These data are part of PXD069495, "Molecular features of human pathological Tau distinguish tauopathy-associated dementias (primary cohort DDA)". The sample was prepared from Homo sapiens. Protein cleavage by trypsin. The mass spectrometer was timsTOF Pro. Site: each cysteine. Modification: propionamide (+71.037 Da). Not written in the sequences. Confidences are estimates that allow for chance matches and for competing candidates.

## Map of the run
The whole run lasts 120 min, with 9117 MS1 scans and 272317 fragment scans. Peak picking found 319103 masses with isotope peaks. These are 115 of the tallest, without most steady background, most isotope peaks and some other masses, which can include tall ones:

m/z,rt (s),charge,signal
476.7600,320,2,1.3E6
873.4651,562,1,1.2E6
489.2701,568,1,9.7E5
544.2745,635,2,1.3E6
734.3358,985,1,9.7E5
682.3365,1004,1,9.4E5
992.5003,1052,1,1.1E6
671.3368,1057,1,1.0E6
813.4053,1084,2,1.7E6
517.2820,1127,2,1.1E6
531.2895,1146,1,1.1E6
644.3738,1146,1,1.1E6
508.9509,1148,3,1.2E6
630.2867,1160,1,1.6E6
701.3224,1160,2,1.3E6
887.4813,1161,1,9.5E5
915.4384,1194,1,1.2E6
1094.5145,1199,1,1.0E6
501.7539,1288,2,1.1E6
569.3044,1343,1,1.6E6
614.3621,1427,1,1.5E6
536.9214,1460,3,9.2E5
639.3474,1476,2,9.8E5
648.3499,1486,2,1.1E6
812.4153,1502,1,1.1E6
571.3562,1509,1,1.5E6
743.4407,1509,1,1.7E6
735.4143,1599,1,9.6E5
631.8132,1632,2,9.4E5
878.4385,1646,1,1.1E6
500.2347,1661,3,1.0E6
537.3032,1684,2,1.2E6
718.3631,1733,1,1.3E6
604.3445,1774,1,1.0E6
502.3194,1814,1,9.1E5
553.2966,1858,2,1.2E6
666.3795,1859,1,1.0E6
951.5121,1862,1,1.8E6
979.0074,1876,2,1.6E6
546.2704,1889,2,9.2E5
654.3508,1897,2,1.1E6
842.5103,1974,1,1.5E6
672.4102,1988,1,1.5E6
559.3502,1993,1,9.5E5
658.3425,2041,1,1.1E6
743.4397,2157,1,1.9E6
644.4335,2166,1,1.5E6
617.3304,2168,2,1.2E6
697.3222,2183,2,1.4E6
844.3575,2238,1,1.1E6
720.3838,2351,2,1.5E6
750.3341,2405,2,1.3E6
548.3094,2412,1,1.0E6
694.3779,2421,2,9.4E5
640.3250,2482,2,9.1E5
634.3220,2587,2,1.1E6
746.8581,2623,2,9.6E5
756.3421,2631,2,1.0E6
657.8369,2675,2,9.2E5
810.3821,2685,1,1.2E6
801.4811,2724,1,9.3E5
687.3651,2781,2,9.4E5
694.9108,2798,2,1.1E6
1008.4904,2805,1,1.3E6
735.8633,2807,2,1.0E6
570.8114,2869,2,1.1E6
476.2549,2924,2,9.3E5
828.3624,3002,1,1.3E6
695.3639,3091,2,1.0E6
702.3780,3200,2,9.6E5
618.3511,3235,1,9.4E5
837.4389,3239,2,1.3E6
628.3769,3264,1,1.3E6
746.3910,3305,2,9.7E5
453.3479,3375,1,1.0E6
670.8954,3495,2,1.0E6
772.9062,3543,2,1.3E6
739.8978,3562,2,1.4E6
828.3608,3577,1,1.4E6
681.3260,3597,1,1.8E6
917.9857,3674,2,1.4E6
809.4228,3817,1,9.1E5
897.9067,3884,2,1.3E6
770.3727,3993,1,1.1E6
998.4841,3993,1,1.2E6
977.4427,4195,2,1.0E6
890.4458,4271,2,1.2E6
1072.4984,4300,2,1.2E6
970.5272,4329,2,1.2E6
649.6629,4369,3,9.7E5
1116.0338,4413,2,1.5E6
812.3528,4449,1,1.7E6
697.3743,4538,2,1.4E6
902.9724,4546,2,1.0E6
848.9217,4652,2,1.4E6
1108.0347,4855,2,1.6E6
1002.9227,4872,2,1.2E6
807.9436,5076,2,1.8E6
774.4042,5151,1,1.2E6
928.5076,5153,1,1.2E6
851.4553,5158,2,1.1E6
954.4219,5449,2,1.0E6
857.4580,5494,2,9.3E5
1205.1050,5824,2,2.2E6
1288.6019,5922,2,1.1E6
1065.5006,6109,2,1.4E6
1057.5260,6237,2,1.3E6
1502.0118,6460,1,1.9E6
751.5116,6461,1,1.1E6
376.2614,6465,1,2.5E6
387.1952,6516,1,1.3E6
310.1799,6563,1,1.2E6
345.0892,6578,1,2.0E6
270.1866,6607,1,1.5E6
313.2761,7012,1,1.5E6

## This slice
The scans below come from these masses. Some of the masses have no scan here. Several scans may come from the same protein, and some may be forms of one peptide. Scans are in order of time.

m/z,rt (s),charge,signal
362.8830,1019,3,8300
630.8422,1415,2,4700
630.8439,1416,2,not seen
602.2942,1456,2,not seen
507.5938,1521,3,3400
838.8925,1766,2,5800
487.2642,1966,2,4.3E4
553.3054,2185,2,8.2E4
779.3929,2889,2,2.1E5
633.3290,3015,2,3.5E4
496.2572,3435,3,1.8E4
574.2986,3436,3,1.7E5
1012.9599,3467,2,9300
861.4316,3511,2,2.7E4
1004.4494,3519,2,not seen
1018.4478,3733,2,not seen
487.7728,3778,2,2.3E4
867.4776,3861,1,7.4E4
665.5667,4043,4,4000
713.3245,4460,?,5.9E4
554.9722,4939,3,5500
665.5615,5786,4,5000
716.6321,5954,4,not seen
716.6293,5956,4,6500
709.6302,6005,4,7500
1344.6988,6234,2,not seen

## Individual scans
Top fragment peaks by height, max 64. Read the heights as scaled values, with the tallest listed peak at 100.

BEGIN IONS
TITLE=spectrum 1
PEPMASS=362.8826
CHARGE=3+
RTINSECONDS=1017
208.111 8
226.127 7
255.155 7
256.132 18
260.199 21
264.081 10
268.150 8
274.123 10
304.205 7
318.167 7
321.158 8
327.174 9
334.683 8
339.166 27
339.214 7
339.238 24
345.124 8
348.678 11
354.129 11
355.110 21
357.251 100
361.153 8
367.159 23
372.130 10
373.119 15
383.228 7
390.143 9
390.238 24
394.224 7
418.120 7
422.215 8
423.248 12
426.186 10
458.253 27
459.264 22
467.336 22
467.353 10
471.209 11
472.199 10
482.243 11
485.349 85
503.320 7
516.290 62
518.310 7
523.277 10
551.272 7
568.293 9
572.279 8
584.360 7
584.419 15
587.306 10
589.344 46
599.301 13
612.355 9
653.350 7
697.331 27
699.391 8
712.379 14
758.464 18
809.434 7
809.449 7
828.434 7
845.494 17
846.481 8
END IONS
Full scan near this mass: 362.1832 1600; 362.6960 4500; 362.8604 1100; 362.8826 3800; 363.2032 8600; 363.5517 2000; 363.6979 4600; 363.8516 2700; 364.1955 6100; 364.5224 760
Ions assigned:
y2 260.199
y3 357.251
y4 485.349
y5 584.419
y6 758.464
y7 845.494
y7++ 423.248
y4-H2O 467.336
b6-H2O 712.379
b7-H2O 809.434
Peptide call: LQSCVKPLK
How sure: 0.99

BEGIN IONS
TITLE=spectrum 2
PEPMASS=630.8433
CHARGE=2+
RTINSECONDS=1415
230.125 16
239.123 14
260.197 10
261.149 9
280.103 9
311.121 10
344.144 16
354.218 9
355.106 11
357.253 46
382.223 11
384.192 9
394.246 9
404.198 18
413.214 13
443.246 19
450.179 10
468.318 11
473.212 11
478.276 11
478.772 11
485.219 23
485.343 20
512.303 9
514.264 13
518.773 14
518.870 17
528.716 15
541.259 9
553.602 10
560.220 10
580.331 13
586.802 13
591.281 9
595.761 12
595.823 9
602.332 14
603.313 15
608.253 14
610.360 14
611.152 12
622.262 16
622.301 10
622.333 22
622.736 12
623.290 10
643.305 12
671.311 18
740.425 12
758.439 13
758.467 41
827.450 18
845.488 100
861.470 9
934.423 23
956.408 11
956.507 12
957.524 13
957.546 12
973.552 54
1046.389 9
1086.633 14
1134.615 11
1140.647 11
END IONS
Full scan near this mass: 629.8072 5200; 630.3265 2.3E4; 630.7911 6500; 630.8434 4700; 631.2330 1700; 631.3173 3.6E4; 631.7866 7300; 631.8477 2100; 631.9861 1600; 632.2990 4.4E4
Against scan 1, this peptide measures about 174.05 Da heavier. The peaks in common include scan 1's y2, y3, y4, y6 and y7.
Ions assigned:
y2 260.197
y3 357.253
y4 485.343
y6 758.467
y7 845.488
y8 973.552
y9 1086.633
y4-NH3 468.318
y8-NH3 956.507
y8-H2O++ 478.276
y8-NH3++ 478.772
b4-H2O 485.219
precursor-NH3++ 622.333
Peptide call: CLQSCVKPLK
How sure: 0.99

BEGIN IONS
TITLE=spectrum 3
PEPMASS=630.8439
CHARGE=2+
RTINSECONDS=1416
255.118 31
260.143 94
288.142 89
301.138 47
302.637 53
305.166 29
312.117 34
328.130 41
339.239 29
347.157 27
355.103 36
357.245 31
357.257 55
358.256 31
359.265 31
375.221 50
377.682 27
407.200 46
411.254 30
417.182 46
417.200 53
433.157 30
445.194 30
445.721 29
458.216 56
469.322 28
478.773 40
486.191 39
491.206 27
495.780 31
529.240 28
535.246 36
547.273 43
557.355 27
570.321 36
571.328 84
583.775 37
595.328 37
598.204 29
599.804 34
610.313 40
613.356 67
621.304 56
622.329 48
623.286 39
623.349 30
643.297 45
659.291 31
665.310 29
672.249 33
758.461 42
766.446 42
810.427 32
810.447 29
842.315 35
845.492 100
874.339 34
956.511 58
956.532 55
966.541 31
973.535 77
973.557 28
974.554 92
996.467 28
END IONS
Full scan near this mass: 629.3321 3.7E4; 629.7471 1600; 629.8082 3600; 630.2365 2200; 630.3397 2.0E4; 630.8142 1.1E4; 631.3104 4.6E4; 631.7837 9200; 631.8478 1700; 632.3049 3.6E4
The same precursor as scan 2 and at about the same time. Shared peaks include scan 2's y3, y6, y7 and y8.
Ions assigned:
y3 357.245
y6 758.461
y7 845.492
y8 973.557
b2 288.142
y3-H2O 339.239
y8-NH3 956.532
y8-NH3++ 478.773
a2 260.143
precursor-NH3++ 622.329
Peptide call: CLQSCVKPLK
How sure: 0.65

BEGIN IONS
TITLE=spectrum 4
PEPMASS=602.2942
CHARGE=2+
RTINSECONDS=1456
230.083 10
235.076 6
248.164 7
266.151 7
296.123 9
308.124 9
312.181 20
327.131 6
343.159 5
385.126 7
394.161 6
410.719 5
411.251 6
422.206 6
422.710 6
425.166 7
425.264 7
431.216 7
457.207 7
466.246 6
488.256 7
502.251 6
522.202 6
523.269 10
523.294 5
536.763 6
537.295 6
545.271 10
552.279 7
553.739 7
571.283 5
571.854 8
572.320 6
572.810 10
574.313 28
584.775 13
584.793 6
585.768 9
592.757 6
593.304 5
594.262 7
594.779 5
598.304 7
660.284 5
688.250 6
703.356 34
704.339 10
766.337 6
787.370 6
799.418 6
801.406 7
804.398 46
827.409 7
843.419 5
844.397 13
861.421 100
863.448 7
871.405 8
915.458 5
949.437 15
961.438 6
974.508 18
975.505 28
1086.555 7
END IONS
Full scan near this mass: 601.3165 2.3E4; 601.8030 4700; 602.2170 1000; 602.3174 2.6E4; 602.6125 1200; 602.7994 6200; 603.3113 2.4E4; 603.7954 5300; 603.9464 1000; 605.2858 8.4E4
Ions assigned:
y2 312.181
y3 411.251
y4 574.313
y5 703.356
y6 804.398
y7 861.421
y7++ 431.216
y8 974.508
y9++ 545.271
b3 343.159
y6-NH3 787.370
y7-H2O 843.419
y7-NH3 844.397
y7-H2O++ 422.206
y9-NH3++ 536.763
TEY internal 394.161
y7-H2O++ M+1 422.710
Peptide call: NDLGTEYVHR
How sure: 0.99

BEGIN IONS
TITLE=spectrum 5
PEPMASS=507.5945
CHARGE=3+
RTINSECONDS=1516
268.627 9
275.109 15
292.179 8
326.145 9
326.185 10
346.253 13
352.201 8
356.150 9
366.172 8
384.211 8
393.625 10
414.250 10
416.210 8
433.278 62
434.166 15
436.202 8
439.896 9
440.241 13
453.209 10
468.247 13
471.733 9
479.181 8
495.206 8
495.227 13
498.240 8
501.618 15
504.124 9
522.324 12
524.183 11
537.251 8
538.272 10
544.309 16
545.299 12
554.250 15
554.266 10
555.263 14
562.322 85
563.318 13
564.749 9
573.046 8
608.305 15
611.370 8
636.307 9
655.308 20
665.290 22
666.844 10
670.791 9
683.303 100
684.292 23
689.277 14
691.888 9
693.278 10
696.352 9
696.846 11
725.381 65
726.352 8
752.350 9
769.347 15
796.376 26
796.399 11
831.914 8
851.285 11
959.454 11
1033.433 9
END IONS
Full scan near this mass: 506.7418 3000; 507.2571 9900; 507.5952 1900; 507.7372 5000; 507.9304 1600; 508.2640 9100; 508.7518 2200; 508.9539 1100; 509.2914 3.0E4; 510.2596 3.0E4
Ions assigned:
y4 433.278
y5 562.322
y6 725.381
y11++ 666.844
b3 326.145
b5 554.250
b6 683.303
b7 796.376
b8 959.454
y5-H2O 544.309
y5-NH3 545.299
b5-H2O++ 268.627
b6-H2O 665.290
a6 655.308
SHID internal 453.209
Peptide call: TSHIDELYESAKK
How sure: 0.99

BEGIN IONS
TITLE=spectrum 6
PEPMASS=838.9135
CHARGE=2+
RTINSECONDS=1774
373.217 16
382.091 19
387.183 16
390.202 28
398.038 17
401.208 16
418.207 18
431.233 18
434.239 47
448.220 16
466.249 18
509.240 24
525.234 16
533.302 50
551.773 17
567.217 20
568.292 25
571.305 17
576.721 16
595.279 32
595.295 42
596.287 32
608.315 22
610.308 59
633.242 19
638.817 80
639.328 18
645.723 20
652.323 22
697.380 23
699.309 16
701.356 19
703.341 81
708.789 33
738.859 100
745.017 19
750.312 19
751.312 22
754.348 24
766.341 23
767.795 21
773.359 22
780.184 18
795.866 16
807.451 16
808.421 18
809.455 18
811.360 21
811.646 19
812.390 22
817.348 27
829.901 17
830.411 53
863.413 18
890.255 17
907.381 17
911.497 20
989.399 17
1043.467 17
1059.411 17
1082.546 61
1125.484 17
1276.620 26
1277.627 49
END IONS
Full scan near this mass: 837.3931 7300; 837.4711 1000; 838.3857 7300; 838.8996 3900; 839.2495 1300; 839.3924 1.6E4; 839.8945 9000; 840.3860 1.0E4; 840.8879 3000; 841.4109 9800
Ions assigned:
y4 434.239
y5 533.302
y7 809.455
y10 1082.546
y11++ 610.308
y12 1276.620
y12++ 638.817
y13++ 703.341
y14++ 738.859
b4 401.208
b6 595.279
precursor-H2O++ 829.901
precursor-NH3++ 830.411
Peptide call: TVAEGHGDTLYVGTTR
How sure: 0.99

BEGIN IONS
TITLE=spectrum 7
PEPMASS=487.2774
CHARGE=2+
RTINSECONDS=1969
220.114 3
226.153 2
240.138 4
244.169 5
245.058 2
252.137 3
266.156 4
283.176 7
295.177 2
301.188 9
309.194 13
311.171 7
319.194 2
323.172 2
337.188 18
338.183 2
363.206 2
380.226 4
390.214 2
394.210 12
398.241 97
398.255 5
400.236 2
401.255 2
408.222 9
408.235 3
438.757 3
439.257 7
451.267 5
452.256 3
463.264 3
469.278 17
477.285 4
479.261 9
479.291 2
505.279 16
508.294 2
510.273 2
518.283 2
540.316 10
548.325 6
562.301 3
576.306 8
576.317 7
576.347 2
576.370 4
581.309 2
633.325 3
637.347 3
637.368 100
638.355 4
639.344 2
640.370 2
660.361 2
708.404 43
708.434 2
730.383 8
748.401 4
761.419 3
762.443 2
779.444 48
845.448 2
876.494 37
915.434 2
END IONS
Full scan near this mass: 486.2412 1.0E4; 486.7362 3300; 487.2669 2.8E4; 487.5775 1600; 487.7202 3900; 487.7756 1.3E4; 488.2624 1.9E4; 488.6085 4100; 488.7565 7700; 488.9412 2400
Ions assigned:
y2 244.169
y3 301.188
y4 398.241
y5 469.278
y6 540.316
y7 637.368
y8 708.404
y9 779.444
y10 876.494
y10++ 438.757
b4 337.188
b6 505.279
b7 576.317
b9 730.383
y3-H2O 283.176
y5-NH3 452.256
a4 309.194
a6 477.285
a7 548.325
PGP internal 252.137
AAPA internal 311.171
APGP internal 323.172
PAAPG internal 394.210
PAAPAA internal 479.261
Peptide call: PPAAPAAPGPK
How sure: 0.99

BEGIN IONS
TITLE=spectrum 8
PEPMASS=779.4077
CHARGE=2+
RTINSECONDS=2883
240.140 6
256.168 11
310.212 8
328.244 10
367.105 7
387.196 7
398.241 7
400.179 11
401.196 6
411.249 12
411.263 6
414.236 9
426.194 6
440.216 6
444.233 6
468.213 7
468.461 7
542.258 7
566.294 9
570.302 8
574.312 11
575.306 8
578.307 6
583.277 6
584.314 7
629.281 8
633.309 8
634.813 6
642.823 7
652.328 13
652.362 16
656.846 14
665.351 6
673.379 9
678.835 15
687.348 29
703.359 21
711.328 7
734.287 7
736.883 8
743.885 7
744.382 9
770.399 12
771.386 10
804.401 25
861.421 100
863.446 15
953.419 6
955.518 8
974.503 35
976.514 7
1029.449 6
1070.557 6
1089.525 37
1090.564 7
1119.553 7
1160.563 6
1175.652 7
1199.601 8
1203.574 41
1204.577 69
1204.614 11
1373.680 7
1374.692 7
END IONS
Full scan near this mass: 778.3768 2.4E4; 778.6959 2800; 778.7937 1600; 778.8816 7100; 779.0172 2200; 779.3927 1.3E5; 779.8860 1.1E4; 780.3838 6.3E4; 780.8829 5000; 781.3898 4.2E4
Against scan 4, this peptide measures about 354.23 Da heavier. The peaks in common include that scan's y3, y4, y5, y6, y7 and y8.
Ions assigned:
y3 411.249
y4 574.312
y5 703.359
y6 804.401
y7 861.421
y8 974.503
y9 1089.525
y10 1203.574
y12 1373.680
y12++ 687.348
y13++ 743.885
b3 256.168
b6 584.314
y11-H2O++ 642.823
y12-NH3++ 678.835
b6-H2O 566.294
precursor-H2O++ 770.399
IAVN internal 398.241
y13++ M+1 744.382
y12 M+1 1374.692
Peptide call: AIAVNDLGTEYVHR
How sure: 0.99

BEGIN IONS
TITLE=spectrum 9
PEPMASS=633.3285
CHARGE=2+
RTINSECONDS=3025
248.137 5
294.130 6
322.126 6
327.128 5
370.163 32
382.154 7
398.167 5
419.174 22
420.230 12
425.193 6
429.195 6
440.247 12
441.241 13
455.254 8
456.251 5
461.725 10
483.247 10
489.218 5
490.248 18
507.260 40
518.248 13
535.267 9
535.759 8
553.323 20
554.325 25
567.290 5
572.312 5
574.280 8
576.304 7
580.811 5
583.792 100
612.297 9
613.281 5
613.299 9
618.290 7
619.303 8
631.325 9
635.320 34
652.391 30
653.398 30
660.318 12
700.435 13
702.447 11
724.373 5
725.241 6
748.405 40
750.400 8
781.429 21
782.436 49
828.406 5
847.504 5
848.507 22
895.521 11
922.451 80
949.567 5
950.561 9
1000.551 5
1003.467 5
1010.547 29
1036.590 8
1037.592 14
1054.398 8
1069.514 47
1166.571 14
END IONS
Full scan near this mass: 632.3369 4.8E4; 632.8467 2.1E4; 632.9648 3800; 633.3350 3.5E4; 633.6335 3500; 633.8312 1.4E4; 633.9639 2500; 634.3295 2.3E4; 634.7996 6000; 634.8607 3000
Ions assigned:
y3 420.230
y4 507.260
y5 635.320
y6 748.405
y7 922.451
y7++ 461.725
y8 1069.514
y8++ 535.267
y9 1166.571
y9++ 583.792
b4 518.248
b5 631.325
y5-NH3 618.290
b7-H2O 828.406
a4 490.248
FC-CO internal 294.130
FC internal 322.126
PFC internal 419.174
PFCLQ internal 660.318
Peptide call: VPFCLQSCVK
How sure: 0.99

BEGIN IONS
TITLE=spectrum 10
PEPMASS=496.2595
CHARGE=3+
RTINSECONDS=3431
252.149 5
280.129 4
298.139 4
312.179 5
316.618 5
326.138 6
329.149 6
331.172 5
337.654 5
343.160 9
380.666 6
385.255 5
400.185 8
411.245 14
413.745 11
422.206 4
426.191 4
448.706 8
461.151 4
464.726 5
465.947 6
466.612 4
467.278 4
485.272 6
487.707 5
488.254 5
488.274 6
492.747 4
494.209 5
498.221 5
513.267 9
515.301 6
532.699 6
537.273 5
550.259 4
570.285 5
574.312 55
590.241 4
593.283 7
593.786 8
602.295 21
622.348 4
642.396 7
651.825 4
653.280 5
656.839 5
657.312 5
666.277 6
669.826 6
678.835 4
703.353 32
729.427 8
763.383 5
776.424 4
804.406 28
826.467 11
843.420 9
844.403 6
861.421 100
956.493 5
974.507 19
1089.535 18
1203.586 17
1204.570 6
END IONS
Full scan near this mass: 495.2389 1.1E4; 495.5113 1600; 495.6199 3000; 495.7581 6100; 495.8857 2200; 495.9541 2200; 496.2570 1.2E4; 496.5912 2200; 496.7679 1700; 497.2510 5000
Against scan 8, the neutral mass is about 71.04 Da lighter. The peaks in common include scan 8's y3, y4, y5, y6, y7, y8, y9 and y10. Shifted by that mass, divided by the ion's charge: that scan's b6 to 513.267 (b5 here), y12++ to 651.825 (y11++ here).
Ions assigned:
y2 312.179
y3 411.245
y4 574.312
y5 703.353
y6 804.406
y7 861.421
y8 974.507
y9 1089.535
y10 1203.586
y10++ 602.295
y11++ 651.825
b5 513.267
b12++ 656.839
y7-H2O 843.420
y7-NH3 844.403
y7-H2O++ 422.206
y8-H2O 956.493
y10-H2O++ 593.283
y10-NH3++ 593.786
y12-NH3++ 678.835
a5 485.272
VND internal 329.149
NDL internal 343.160
AVND internal 400.185
Peptide call: IAVNDLGTEYVHR
How sure: 0.99

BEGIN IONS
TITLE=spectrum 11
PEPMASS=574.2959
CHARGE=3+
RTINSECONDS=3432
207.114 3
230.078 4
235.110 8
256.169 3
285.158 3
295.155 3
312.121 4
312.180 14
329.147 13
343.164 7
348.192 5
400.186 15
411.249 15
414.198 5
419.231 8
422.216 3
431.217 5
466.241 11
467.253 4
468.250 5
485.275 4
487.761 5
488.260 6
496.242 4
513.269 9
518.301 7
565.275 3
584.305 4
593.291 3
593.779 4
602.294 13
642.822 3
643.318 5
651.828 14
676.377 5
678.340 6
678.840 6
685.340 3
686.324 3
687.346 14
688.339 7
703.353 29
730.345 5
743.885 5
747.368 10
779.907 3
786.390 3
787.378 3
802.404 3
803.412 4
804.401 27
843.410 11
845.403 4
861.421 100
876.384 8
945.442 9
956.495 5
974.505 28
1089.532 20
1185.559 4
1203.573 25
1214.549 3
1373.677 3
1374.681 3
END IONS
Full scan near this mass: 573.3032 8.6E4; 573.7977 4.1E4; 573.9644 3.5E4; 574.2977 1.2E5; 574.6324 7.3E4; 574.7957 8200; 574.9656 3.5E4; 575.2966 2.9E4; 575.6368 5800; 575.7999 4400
Against scan 8, the neutral mass is about 163.07 Da heavier. Recurring here: that scan's y6, y7, y8, y9, y10, y12, y12++ and y13++. Shifted by that mass: scan 8's b3 to 419.231 (b4 here), b6 to 747.368 (b7 here).
Ions assigned:
y2 312.180
y3 411.249
y5 703.353
y6 804.401
y7 861.421
y7++ 431.217
y8 974.505
y8++ 487.761
y9 1089.532
y10 1203.573
y10++ 602.294
y11++ 651.828
y12 1373.677
y12++ 687.346
y13++ 743.885
b2 235.110
b3 348.192
b4 419.231
b5 518.301
b7 747.368
y2-NH3 295.155
y5-H2O 685.340
y5-NH3 686.324
y6-H2O 786.390
y6-NH3 787.378
y7-H2O++ 422.216
y8-H2O 956.495
y10-H2O 1185.559
y10-H2O++ 593.291
y10-NH3++ 593.779
y11-H2O++ 642.822
y11-NH3++ 643.318
y12-H2O++ 678.340
y12-NH3++ 678.840
b7-NH3 730.345
a2 207.114
ND internal 230.078
AIA internal 256.169
AVN internal 285.158
VND internal 329.147
NDL internal 343.164
AVND internal 400.186
y8++ M+1 488.260
y12 M+1 1374.681
Peptide call: YAIAVNDLGTEYVHR
How sure: 0.99

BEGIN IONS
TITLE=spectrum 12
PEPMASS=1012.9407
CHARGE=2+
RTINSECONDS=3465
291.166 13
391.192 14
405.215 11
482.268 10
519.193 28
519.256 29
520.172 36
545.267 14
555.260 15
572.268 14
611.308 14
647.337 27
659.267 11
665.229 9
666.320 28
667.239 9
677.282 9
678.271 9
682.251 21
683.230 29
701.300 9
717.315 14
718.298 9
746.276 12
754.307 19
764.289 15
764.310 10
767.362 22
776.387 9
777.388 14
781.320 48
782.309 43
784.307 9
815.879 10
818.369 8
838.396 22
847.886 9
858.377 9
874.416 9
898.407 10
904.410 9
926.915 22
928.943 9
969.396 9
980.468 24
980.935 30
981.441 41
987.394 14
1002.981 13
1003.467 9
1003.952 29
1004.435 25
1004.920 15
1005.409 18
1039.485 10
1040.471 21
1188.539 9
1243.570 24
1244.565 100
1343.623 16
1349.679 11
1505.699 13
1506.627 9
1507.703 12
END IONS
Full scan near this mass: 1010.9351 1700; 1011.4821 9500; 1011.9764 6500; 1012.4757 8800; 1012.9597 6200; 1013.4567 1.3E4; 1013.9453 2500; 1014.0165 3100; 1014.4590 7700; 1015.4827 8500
Ions assigned:
y3 391.192
y4 519.256
y5 666.320
y6 767.362
y7 838.396
y9 1040.471
y11 1244.565
y12 1343.623
y14++ 818.369
b5 519.193
b6 682.251
b7 781.320
b14 1506.627
b6-NH3 665.229
b7-NH3 764.289
precursor-CH4SO++ 980.935
precursor-NH3++ 1004.435
precursor-CH4SO++ M+1 981.441
Peptide call: M(+15.99)AGNEYVGFSN(+0.98)ATFQSER
How sure: 0.75
Other possibilities: M(+15.99)AGN(+0.98)EYVGFSNATFQSER - 0.20

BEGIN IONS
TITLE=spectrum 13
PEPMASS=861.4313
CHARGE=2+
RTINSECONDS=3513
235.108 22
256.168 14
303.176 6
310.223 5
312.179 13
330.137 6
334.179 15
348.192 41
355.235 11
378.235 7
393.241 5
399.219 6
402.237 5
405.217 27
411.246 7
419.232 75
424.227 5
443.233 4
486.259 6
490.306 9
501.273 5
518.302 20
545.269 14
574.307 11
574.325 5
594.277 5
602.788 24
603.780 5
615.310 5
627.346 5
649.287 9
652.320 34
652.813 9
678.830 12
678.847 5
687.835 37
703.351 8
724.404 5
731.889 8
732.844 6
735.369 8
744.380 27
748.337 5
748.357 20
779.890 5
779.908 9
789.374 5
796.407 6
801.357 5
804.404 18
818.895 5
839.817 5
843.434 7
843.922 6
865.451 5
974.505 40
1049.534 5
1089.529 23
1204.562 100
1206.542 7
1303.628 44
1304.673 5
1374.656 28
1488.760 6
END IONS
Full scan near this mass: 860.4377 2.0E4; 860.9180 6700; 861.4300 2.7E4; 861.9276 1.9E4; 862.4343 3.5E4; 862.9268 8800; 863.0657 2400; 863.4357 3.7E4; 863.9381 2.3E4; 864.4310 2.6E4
Relative to scan 11, the neutral mass is about 0.98 Da heavier. Shared peaks include scan 11's b4, b5, y2, y3, y5, y6, y8 and y9. Moved by the same mass, divided by the ion's charge: that scan's b7 to 748.357, y10 to 1204.562, y10++ to 602.788, y11++ to 652.320, y12 to 1374.656.
Ions assigned:
y2 312.179
y3 411.246
y4 574.307
y5 703.351
y6 804.404
y8 974.505
y9 1089.529
y9++ 545.269
y10 1204.562
y10++ 602.788
y11 1303.628
y11++ 652.320
y12 1374.656
y12++ 687.835
y13++ 744.380
y14++ 779.890
b2 235.108
b3 348.192
b4 419.232
b5 518.302
b7 748.357
y10-NH3++ 594.277
y12-H2O++ 678.830
y13-H2O++ 735.369
b6-H2O 615.310
b8-H2O 843.434
a5 490.306
AIA internal 256.168
AIAV internal 355.235
Peptide call: YAIAVN(+0.98)DLGTEYVHR
How sure: 0.99

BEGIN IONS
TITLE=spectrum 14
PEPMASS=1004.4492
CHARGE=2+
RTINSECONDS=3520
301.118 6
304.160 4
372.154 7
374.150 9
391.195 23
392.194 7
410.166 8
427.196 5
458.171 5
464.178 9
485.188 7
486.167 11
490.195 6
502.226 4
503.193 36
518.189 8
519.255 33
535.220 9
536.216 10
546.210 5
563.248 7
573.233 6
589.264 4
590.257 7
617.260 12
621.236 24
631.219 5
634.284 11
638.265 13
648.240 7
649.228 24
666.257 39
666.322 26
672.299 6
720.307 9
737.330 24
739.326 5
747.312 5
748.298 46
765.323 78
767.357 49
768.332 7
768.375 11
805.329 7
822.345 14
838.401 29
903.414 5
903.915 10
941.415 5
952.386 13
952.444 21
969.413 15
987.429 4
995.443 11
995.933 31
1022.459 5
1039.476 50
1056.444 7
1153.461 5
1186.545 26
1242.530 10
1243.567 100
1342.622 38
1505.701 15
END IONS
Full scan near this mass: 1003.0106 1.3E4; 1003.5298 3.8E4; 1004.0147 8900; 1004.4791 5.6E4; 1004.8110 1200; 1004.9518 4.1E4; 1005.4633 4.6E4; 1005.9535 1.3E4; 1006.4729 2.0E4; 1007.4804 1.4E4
Ions assigned:
y2 304.160
y3 391.195
y4 519.255
y5 666.322
y6 767.357
y7 838.401
y8 952.444
y9 1039.476
y10 1186.545
y11 1243.567
y12 1342.622
y13 1505.701
y16++ 903.414
b4 374.150
b5 503.193
b6 666.257
b7 765.323
b8 822.345
b9 969.413
b10 1056.444
y4-NH3 502.226
y9-NH3 1022.459
b5-H2O 485.188
b5-NH3 486.167
b6-H2O 648.240
b6-NH3 649.228
b7-H2O 747.312
b7-NH3 748.298
b8-NH3 805.329
b9-NH3 952.386
b11-NH3 1153.461
a7 737.330
a9 941.415
precursor-H2O++ 995.443
precursor-NH3++ 995.933
AGNE internal 372.154
GNEY internal 464.178
y16++ M+1 903.915
Peptide call: MAGNEYVGFSNATFQSER
How sure: 0.99

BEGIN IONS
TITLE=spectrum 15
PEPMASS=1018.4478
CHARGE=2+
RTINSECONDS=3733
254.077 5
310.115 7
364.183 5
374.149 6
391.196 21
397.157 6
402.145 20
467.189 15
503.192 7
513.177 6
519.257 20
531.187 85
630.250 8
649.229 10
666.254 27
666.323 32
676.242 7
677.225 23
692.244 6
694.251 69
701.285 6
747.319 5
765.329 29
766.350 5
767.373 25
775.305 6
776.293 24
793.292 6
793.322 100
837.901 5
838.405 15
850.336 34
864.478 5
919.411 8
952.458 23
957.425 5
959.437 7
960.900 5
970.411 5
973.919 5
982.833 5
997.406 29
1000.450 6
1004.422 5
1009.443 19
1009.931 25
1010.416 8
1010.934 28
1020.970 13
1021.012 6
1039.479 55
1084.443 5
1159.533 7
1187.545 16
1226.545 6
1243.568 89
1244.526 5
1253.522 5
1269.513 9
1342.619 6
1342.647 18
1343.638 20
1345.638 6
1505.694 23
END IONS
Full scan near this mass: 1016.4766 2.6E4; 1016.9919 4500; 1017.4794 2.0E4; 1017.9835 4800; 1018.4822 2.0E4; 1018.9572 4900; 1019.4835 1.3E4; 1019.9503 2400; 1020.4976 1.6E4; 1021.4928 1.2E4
Compared with scan 14, this peptide measures about 28.00 Da heavier. Recurring here: that scan's y5, y6, y7, y8, y9, y11, y12 and y13. Shifted by that mass: scan 14's b4 to 402.145, b5 to 531.187, b6 to 694.251, b7 to 793.322, b8 to 850.336.
Ions assigned:
y3 391.196
y4 519.257
y5 666.323
y6 767.373
y7 838.405
y8 952.458
y9 1039.479
y11 1243.568
y12 1342.647
y13 1505.694
b4 402.145
b5 531.187
b6 694.251
b7 793.322
b8 850.336
b9 997.406
b10 1084.443
b12 1269.513
y11-NH3 1226.545
b5-H2O 513.177
b6-H2O 676.242
b6-NH3 677.225
b7-H2O 775.305
b7-NH3 776.293
a4 374.149
a5 503.192
a6 666.254
a7 765.329
precursor-H2O++ 1009.443
precursor-NH3++ 1009.931
Peptide call: (+27.99)-MAGNEYVGFSNATFQSER
How sure: 0.75

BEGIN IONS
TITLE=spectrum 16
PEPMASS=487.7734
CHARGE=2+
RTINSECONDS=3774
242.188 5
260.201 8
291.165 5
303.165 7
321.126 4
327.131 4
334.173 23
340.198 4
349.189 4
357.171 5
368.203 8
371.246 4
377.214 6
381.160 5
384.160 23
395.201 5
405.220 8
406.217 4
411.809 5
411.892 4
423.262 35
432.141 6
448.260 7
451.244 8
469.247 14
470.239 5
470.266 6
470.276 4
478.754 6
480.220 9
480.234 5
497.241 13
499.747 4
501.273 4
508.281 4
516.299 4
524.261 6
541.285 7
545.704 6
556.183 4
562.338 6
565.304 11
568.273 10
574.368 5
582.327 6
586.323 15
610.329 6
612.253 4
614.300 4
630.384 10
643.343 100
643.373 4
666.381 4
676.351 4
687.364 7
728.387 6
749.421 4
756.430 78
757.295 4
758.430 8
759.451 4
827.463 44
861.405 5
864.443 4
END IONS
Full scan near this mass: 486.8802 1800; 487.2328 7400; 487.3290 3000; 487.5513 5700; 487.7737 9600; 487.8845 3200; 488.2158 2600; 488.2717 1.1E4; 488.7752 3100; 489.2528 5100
Ions assigned:
y2 260.201
y3 423.262
y4 586.323
y5 643.343
y6 756.430
y7 827.463
y2-H2O 242.188
YY internal 327.131
IGY internal 334.173
IGYY internal 497.241
Peptide call: FAIGYYLK
How sure: 0.99

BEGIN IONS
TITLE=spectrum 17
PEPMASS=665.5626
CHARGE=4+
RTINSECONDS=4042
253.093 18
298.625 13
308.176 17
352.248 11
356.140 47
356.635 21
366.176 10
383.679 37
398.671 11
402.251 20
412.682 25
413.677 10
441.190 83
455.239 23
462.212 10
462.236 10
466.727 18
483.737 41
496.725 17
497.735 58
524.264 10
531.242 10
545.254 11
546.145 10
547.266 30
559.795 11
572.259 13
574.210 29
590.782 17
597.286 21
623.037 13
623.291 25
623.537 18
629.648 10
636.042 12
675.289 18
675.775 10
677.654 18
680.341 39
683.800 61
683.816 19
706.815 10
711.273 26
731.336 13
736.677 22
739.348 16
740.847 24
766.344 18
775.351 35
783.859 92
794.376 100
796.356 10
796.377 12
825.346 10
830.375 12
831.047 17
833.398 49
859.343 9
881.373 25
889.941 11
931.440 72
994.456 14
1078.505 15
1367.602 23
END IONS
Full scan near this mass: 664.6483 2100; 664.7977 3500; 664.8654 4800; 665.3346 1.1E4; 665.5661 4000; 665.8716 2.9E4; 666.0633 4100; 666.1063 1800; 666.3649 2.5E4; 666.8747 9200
Ions assigned:
y3 402.251
y5 680.341
y6 794.376
y7 931.440
y8 1078.505
y10++ 683.800
y12++ 783.859
y13++ 833.398
y14++ 889.941
y16+++ 677.654
y19+++ 830.375
y19++++ 623.037
b3 308.176
b4 455.239
b6 766.344
b6++ 383.679
b7 881.373
b7++ 441.190
b8 994.456
b8++ 497.735
b9++ 547.266
b10++ 590.782
y8-NH3++ 531.242
y10-NH3++ 675.289
y11-H2O++ 731.336
y12-NH3++ 775.351
HD internal 253.093
HDL internal 366.176
FCHD internal 574.210
y19++++ M+1 623.291
y19++++ M+2 623.537
Peptide call: GIHFCHDLVSLCNFHNYDNLR
How sure: 0.99

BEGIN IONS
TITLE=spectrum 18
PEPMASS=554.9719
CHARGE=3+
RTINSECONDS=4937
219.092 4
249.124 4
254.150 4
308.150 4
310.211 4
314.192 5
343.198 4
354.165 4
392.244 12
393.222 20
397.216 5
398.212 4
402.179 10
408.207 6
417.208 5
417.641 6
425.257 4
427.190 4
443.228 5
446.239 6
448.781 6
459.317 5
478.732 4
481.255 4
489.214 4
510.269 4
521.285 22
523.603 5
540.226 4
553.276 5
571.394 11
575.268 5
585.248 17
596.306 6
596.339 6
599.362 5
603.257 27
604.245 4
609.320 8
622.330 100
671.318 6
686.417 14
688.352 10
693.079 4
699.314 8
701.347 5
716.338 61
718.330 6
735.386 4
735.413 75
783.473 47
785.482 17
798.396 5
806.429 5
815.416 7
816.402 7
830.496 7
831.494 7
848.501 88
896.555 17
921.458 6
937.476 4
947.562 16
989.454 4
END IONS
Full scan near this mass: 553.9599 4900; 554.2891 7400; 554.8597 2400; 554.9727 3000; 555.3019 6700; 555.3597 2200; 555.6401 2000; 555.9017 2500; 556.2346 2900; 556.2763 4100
Ions assigned:
y3 393.222
y4 521.285
y5 622.330
y6 735.413
y7 848.501
y8 947.562
b3 402.179
b4 489.214
b5 603.257
b6 716.338
b7 815.416
y7-H2O 830.496
b5-H2O 585.248
b6-NH3 699.314
b7-NH3 798.396
LTQ internal 343.198
QSNI internal 443.228
y7-H2O M+1 831.494
Peptide call: CVQSNIVLLTQAFR
How sure: 0.99

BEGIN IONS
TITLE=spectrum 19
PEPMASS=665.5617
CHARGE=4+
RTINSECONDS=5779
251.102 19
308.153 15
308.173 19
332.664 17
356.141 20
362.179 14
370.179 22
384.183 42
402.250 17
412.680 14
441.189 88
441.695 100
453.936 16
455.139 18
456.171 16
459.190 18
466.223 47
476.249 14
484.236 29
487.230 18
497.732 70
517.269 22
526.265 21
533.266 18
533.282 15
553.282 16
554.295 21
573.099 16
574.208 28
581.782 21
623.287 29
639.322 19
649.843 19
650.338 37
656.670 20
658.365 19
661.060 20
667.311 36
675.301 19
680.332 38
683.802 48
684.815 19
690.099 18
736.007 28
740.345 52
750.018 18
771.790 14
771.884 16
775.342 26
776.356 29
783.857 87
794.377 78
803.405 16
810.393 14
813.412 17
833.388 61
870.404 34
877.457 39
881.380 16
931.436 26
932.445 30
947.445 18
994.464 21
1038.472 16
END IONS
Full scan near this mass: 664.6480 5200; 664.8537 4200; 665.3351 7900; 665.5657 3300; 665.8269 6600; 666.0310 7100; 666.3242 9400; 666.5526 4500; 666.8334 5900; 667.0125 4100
Same precursor as scan 17, but 29 min later. Recurring here: that scan's b8++, y3, y5, y6, y7, y10++, y12++ and y13++.
Ions assigned:
y3 402.250
y4 517.269
y5 680.332
y6 794.377
y7 931.436
y7++ 466.223
y10++ 683.802
y11++ 740.345
y12++ 783.857
y13++ 833.388
y15++ 947.445
b3 308.173
b7 881.380
b7++ 441.189
b8 994.464
b8++ 497.732
y6-H2O 776.356
y10-NH3++ 675.301
y12-NH3++ 775.342
b10-H2O++ 581.782
precursor-H2O++++ 661.060
FCHD internal 574.208
y7 M+1 932.445
Peptide call: GIHFCHDLVSLCNFHNYDNLR
How sure: 0.99

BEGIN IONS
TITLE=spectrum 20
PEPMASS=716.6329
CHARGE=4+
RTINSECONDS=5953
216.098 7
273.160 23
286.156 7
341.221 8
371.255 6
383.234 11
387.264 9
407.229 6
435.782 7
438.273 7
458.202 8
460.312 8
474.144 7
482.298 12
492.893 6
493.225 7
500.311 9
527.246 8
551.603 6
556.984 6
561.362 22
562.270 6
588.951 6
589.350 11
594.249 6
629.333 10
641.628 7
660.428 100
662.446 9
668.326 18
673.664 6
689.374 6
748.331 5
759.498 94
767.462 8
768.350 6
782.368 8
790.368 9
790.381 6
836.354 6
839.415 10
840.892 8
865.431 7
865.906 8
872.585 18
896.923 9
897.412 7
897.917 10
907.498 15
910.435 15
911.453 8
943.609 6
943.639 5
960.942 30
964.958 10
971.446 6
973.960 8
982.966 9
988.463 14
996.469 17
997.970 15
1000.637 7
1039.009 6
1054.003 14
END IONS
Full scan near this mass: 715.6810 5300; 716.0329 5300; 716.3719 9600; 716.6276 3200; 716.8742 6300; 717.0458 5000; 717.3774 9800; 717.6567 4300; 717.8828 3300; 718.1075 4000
Ions assigned:
y4 460.312
y5 561.362
y6 660.428
y7 759.498
y8 872.585
y9 943.609
y10 1000.637
b13++ 790.368
b13+++ 527.246
b15++ 896.923
b17++ 960.942
b18++ 996.469
GAIV internal 341.221
NEDD internal 474.144
Peptide call: (+27.99)-LFLNEDDKPHNPMVNAGAIVVTSLIK
How sure: 0.30

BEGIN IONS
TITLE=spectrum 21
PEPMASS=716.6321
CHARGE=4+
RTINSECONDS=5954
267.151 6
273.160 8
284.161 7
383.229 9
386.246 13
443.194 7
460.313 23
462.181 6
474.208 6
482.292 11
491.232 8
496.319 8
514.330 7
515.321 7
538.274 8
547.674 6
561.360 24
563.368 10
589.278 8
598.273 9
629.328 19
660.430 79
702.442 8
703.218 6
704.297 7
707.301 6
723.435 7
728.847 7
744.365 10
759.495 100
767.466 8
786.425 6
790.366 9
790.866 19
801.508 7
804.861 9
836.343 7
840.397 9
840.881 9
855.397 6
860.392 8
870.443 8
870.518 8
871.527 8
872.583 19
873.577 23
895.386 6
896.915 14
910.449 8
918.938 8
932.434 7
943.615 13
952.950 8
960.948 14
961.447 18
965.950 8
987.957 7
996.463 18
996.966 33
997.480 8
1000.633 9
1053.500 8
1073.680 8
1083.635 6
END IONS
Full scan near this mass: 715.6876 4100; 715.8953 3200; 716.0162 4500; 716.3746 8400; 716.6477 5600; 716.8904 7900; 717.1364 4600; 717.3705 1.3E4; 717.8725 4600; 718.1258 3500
Ions assigned:
y4 460.313
y5 561.360
y6 660.430
y7 759.495
y8 872.583
y9 943.615
y10 1000.633
b13++ 790.366
b15++ 896.915
b15+++ 598.273
b16++ 932.434
b17++ 960.948
b18++ 996.463
b18-NH3++ 987.957
b17++ M+1 961.447
b18++ M+1 996.966
Peptide call: (+27.99)-LFLNEDDKPHNPMVNAGAIVVTSLIK
How sure: 0.30

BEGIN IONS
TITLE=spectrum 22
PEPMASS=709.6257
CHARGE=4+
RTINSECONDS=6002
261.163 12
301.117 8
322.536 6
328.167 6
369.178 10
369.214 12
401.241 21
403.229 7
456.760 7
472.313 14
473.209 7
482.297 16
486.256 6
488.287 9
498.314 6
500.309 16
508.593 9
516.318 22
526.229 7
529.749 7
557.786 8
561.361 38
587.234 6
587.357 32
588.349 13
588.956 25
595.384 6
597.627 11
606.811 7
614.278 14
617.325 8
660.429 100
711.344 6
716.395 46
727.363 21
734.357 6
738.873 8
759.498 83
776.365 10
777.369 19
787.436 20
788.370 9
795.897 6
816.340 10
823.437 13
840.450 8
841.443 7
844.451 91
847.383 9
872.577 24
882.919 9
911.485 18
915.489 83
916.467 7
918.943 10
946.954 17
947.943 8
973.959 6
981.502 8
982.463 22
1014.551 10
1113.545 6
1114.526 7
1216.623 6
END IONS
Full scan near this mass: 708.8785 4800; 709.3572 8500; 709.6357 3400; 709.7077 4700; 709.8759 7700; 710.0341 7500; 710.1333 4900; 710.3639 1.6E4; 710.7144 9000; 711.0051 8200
Ions assigned:
y5 561.361
y6 660.429
y7 759.498
y8 872.577
y9++ 472.313
b2 261.163
b4 488.287
b5 617.325
b7 847.383
b13++ 776.365
b15++ 882.919
b15+++ 588.956
b17++ 946.954
b18++ 982.463
b18-NH3++ 973.959
PMV internal 328.167
VTSL internal 401.241
Peptide call: LFLNEDDKPHNPMVNAGAIVVTSLIK
How sure: 0.90
Looks chimeric with: ALINADELASDVAGAEALLDR, charge 3, m/z 709.70; its peaks: y3 403.229, y6 716.395, b7 727.363, y7 787.436, b8 840.450, y8 844.451, b9 911.485, y9 915.489, b11 1113.545, y12 1216.623

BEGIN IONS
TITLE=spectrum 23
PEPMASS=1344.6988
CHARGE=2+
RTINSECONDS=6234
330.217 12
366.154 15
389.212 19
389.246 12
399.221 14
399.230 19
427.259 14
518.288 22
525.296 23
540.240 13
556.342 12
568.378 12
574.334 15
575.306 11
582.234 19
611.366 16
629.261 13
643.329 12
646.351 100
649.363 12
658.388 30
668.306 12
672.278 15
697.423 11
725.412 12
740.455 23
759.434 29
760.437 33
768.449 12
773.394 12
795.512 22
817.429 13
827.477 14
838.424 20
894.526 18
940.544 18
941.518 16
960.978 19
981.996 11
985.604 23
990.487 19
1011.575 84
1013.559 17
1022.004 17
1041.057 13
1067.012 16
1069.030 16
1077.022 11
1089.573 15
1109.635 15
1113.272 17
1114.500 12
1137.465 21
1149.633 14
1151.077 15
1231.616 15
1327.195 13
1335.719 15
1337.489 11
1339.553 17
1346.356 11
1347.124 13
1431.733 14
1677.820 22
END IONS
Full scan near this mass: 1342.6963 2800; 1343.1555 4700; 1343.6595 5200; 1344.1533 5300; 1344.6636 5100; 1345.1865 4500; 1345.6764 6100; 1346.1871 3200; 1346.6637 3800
Ions assigned:
y3 389.246
y4 518.288
y5 646.351
y6 759.434
y8 985.604
y14 1677.820
y17++ 960.978
y22++ 1231.616
b5 568.378
b6 697.423
b7 768.449
b9 940.544
b10 1011.575
a7 740.455
precursor-H2O++ 1335.719
Peptide call: ILILDEATAAMDTETDLLIQETIR
How sure: 0.90

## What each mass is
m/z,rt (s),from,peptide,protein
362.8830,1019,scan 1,LQSCVKPLK,GLS
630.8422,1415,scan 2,CLQSCVKPLK,GLS
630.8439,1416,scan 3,CLQSCVKPLK (uncertain),"GLS, if the peptide is right"
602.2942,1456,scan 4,NDLGTEYVHR,GLS
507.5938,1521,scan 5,TSHIDELYESAKK,GLS
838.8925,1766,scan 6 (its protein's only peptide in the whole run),TVAEGHGDTLYVGTTR,EML2 (rests on one peptide)
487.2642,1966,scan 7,PPAAPAAPGPK,GLS
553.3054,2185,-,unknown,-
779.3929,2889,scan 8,AIAVNDLGTEYVHR,GLS
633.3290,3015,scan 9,VPFCLQSCVK,GLS
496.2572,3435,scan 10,IAVNDLGTEYVHR,GLS
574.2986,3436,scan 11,YAIAVNDLGTEYVHR,GLS
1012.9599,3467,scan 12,M(+15.99)AGNEYVGFSN(+0.98)ATFQSER (site uncertain),GLS
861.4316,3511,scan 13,YAIAVN(+0.98)DLGTEYVHR,GLS
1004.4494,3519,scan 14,MAGNEYVGFSNATFQSER,GLS
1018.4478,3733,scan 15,(+27.99)-MAGNEYVGFSNATFQSER (uncertain),"GLS, if the peptide is right"
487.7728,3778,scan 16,FAIGYYLK,GLS
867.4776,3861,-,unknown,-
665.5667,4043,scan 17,GIHFCHDLVSLCNFHNYDNLR,GLS
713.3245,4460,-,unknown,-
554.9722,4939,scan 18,CVQSNIVLLTQAFR,GLS
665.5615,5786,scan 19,GIHFCHDLVSLCNFHNYDNLR,GLS
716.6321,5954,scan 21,(+27.99)-LFLNEDDKPHNPMVNAGAIVVTSLIK (only a guess),"GLS, if the peptide is right"
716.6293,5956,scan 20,(+27.99)-LFLNEDDKPHNPMVNAGAIVVTSLIK (only a guess),"GLS, if the peptide is right"
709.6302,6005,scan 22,LFLNEDDKPHNPMVNAGAIVVTSLIK,GLS
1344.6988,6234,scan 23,ILILDEATAAMDTETDLLIQETIR,ABCC5

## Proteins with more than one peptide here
- Scans 1, 2, 4, 5, 7, 8, 9, 10, 11, 12, 13, 14, 16, 17, 18, 19 and 22: 14 peptides of Glutaminase kidney isoform, mitochondrial (GLS, O94925). These scans cover residues 96-106, 203-216, 228-240, 280-307, 321-346, 365-382, 389-396 and 514-534 of its 669 residues. Scans 3, 15, 20 and 21 may belong here too.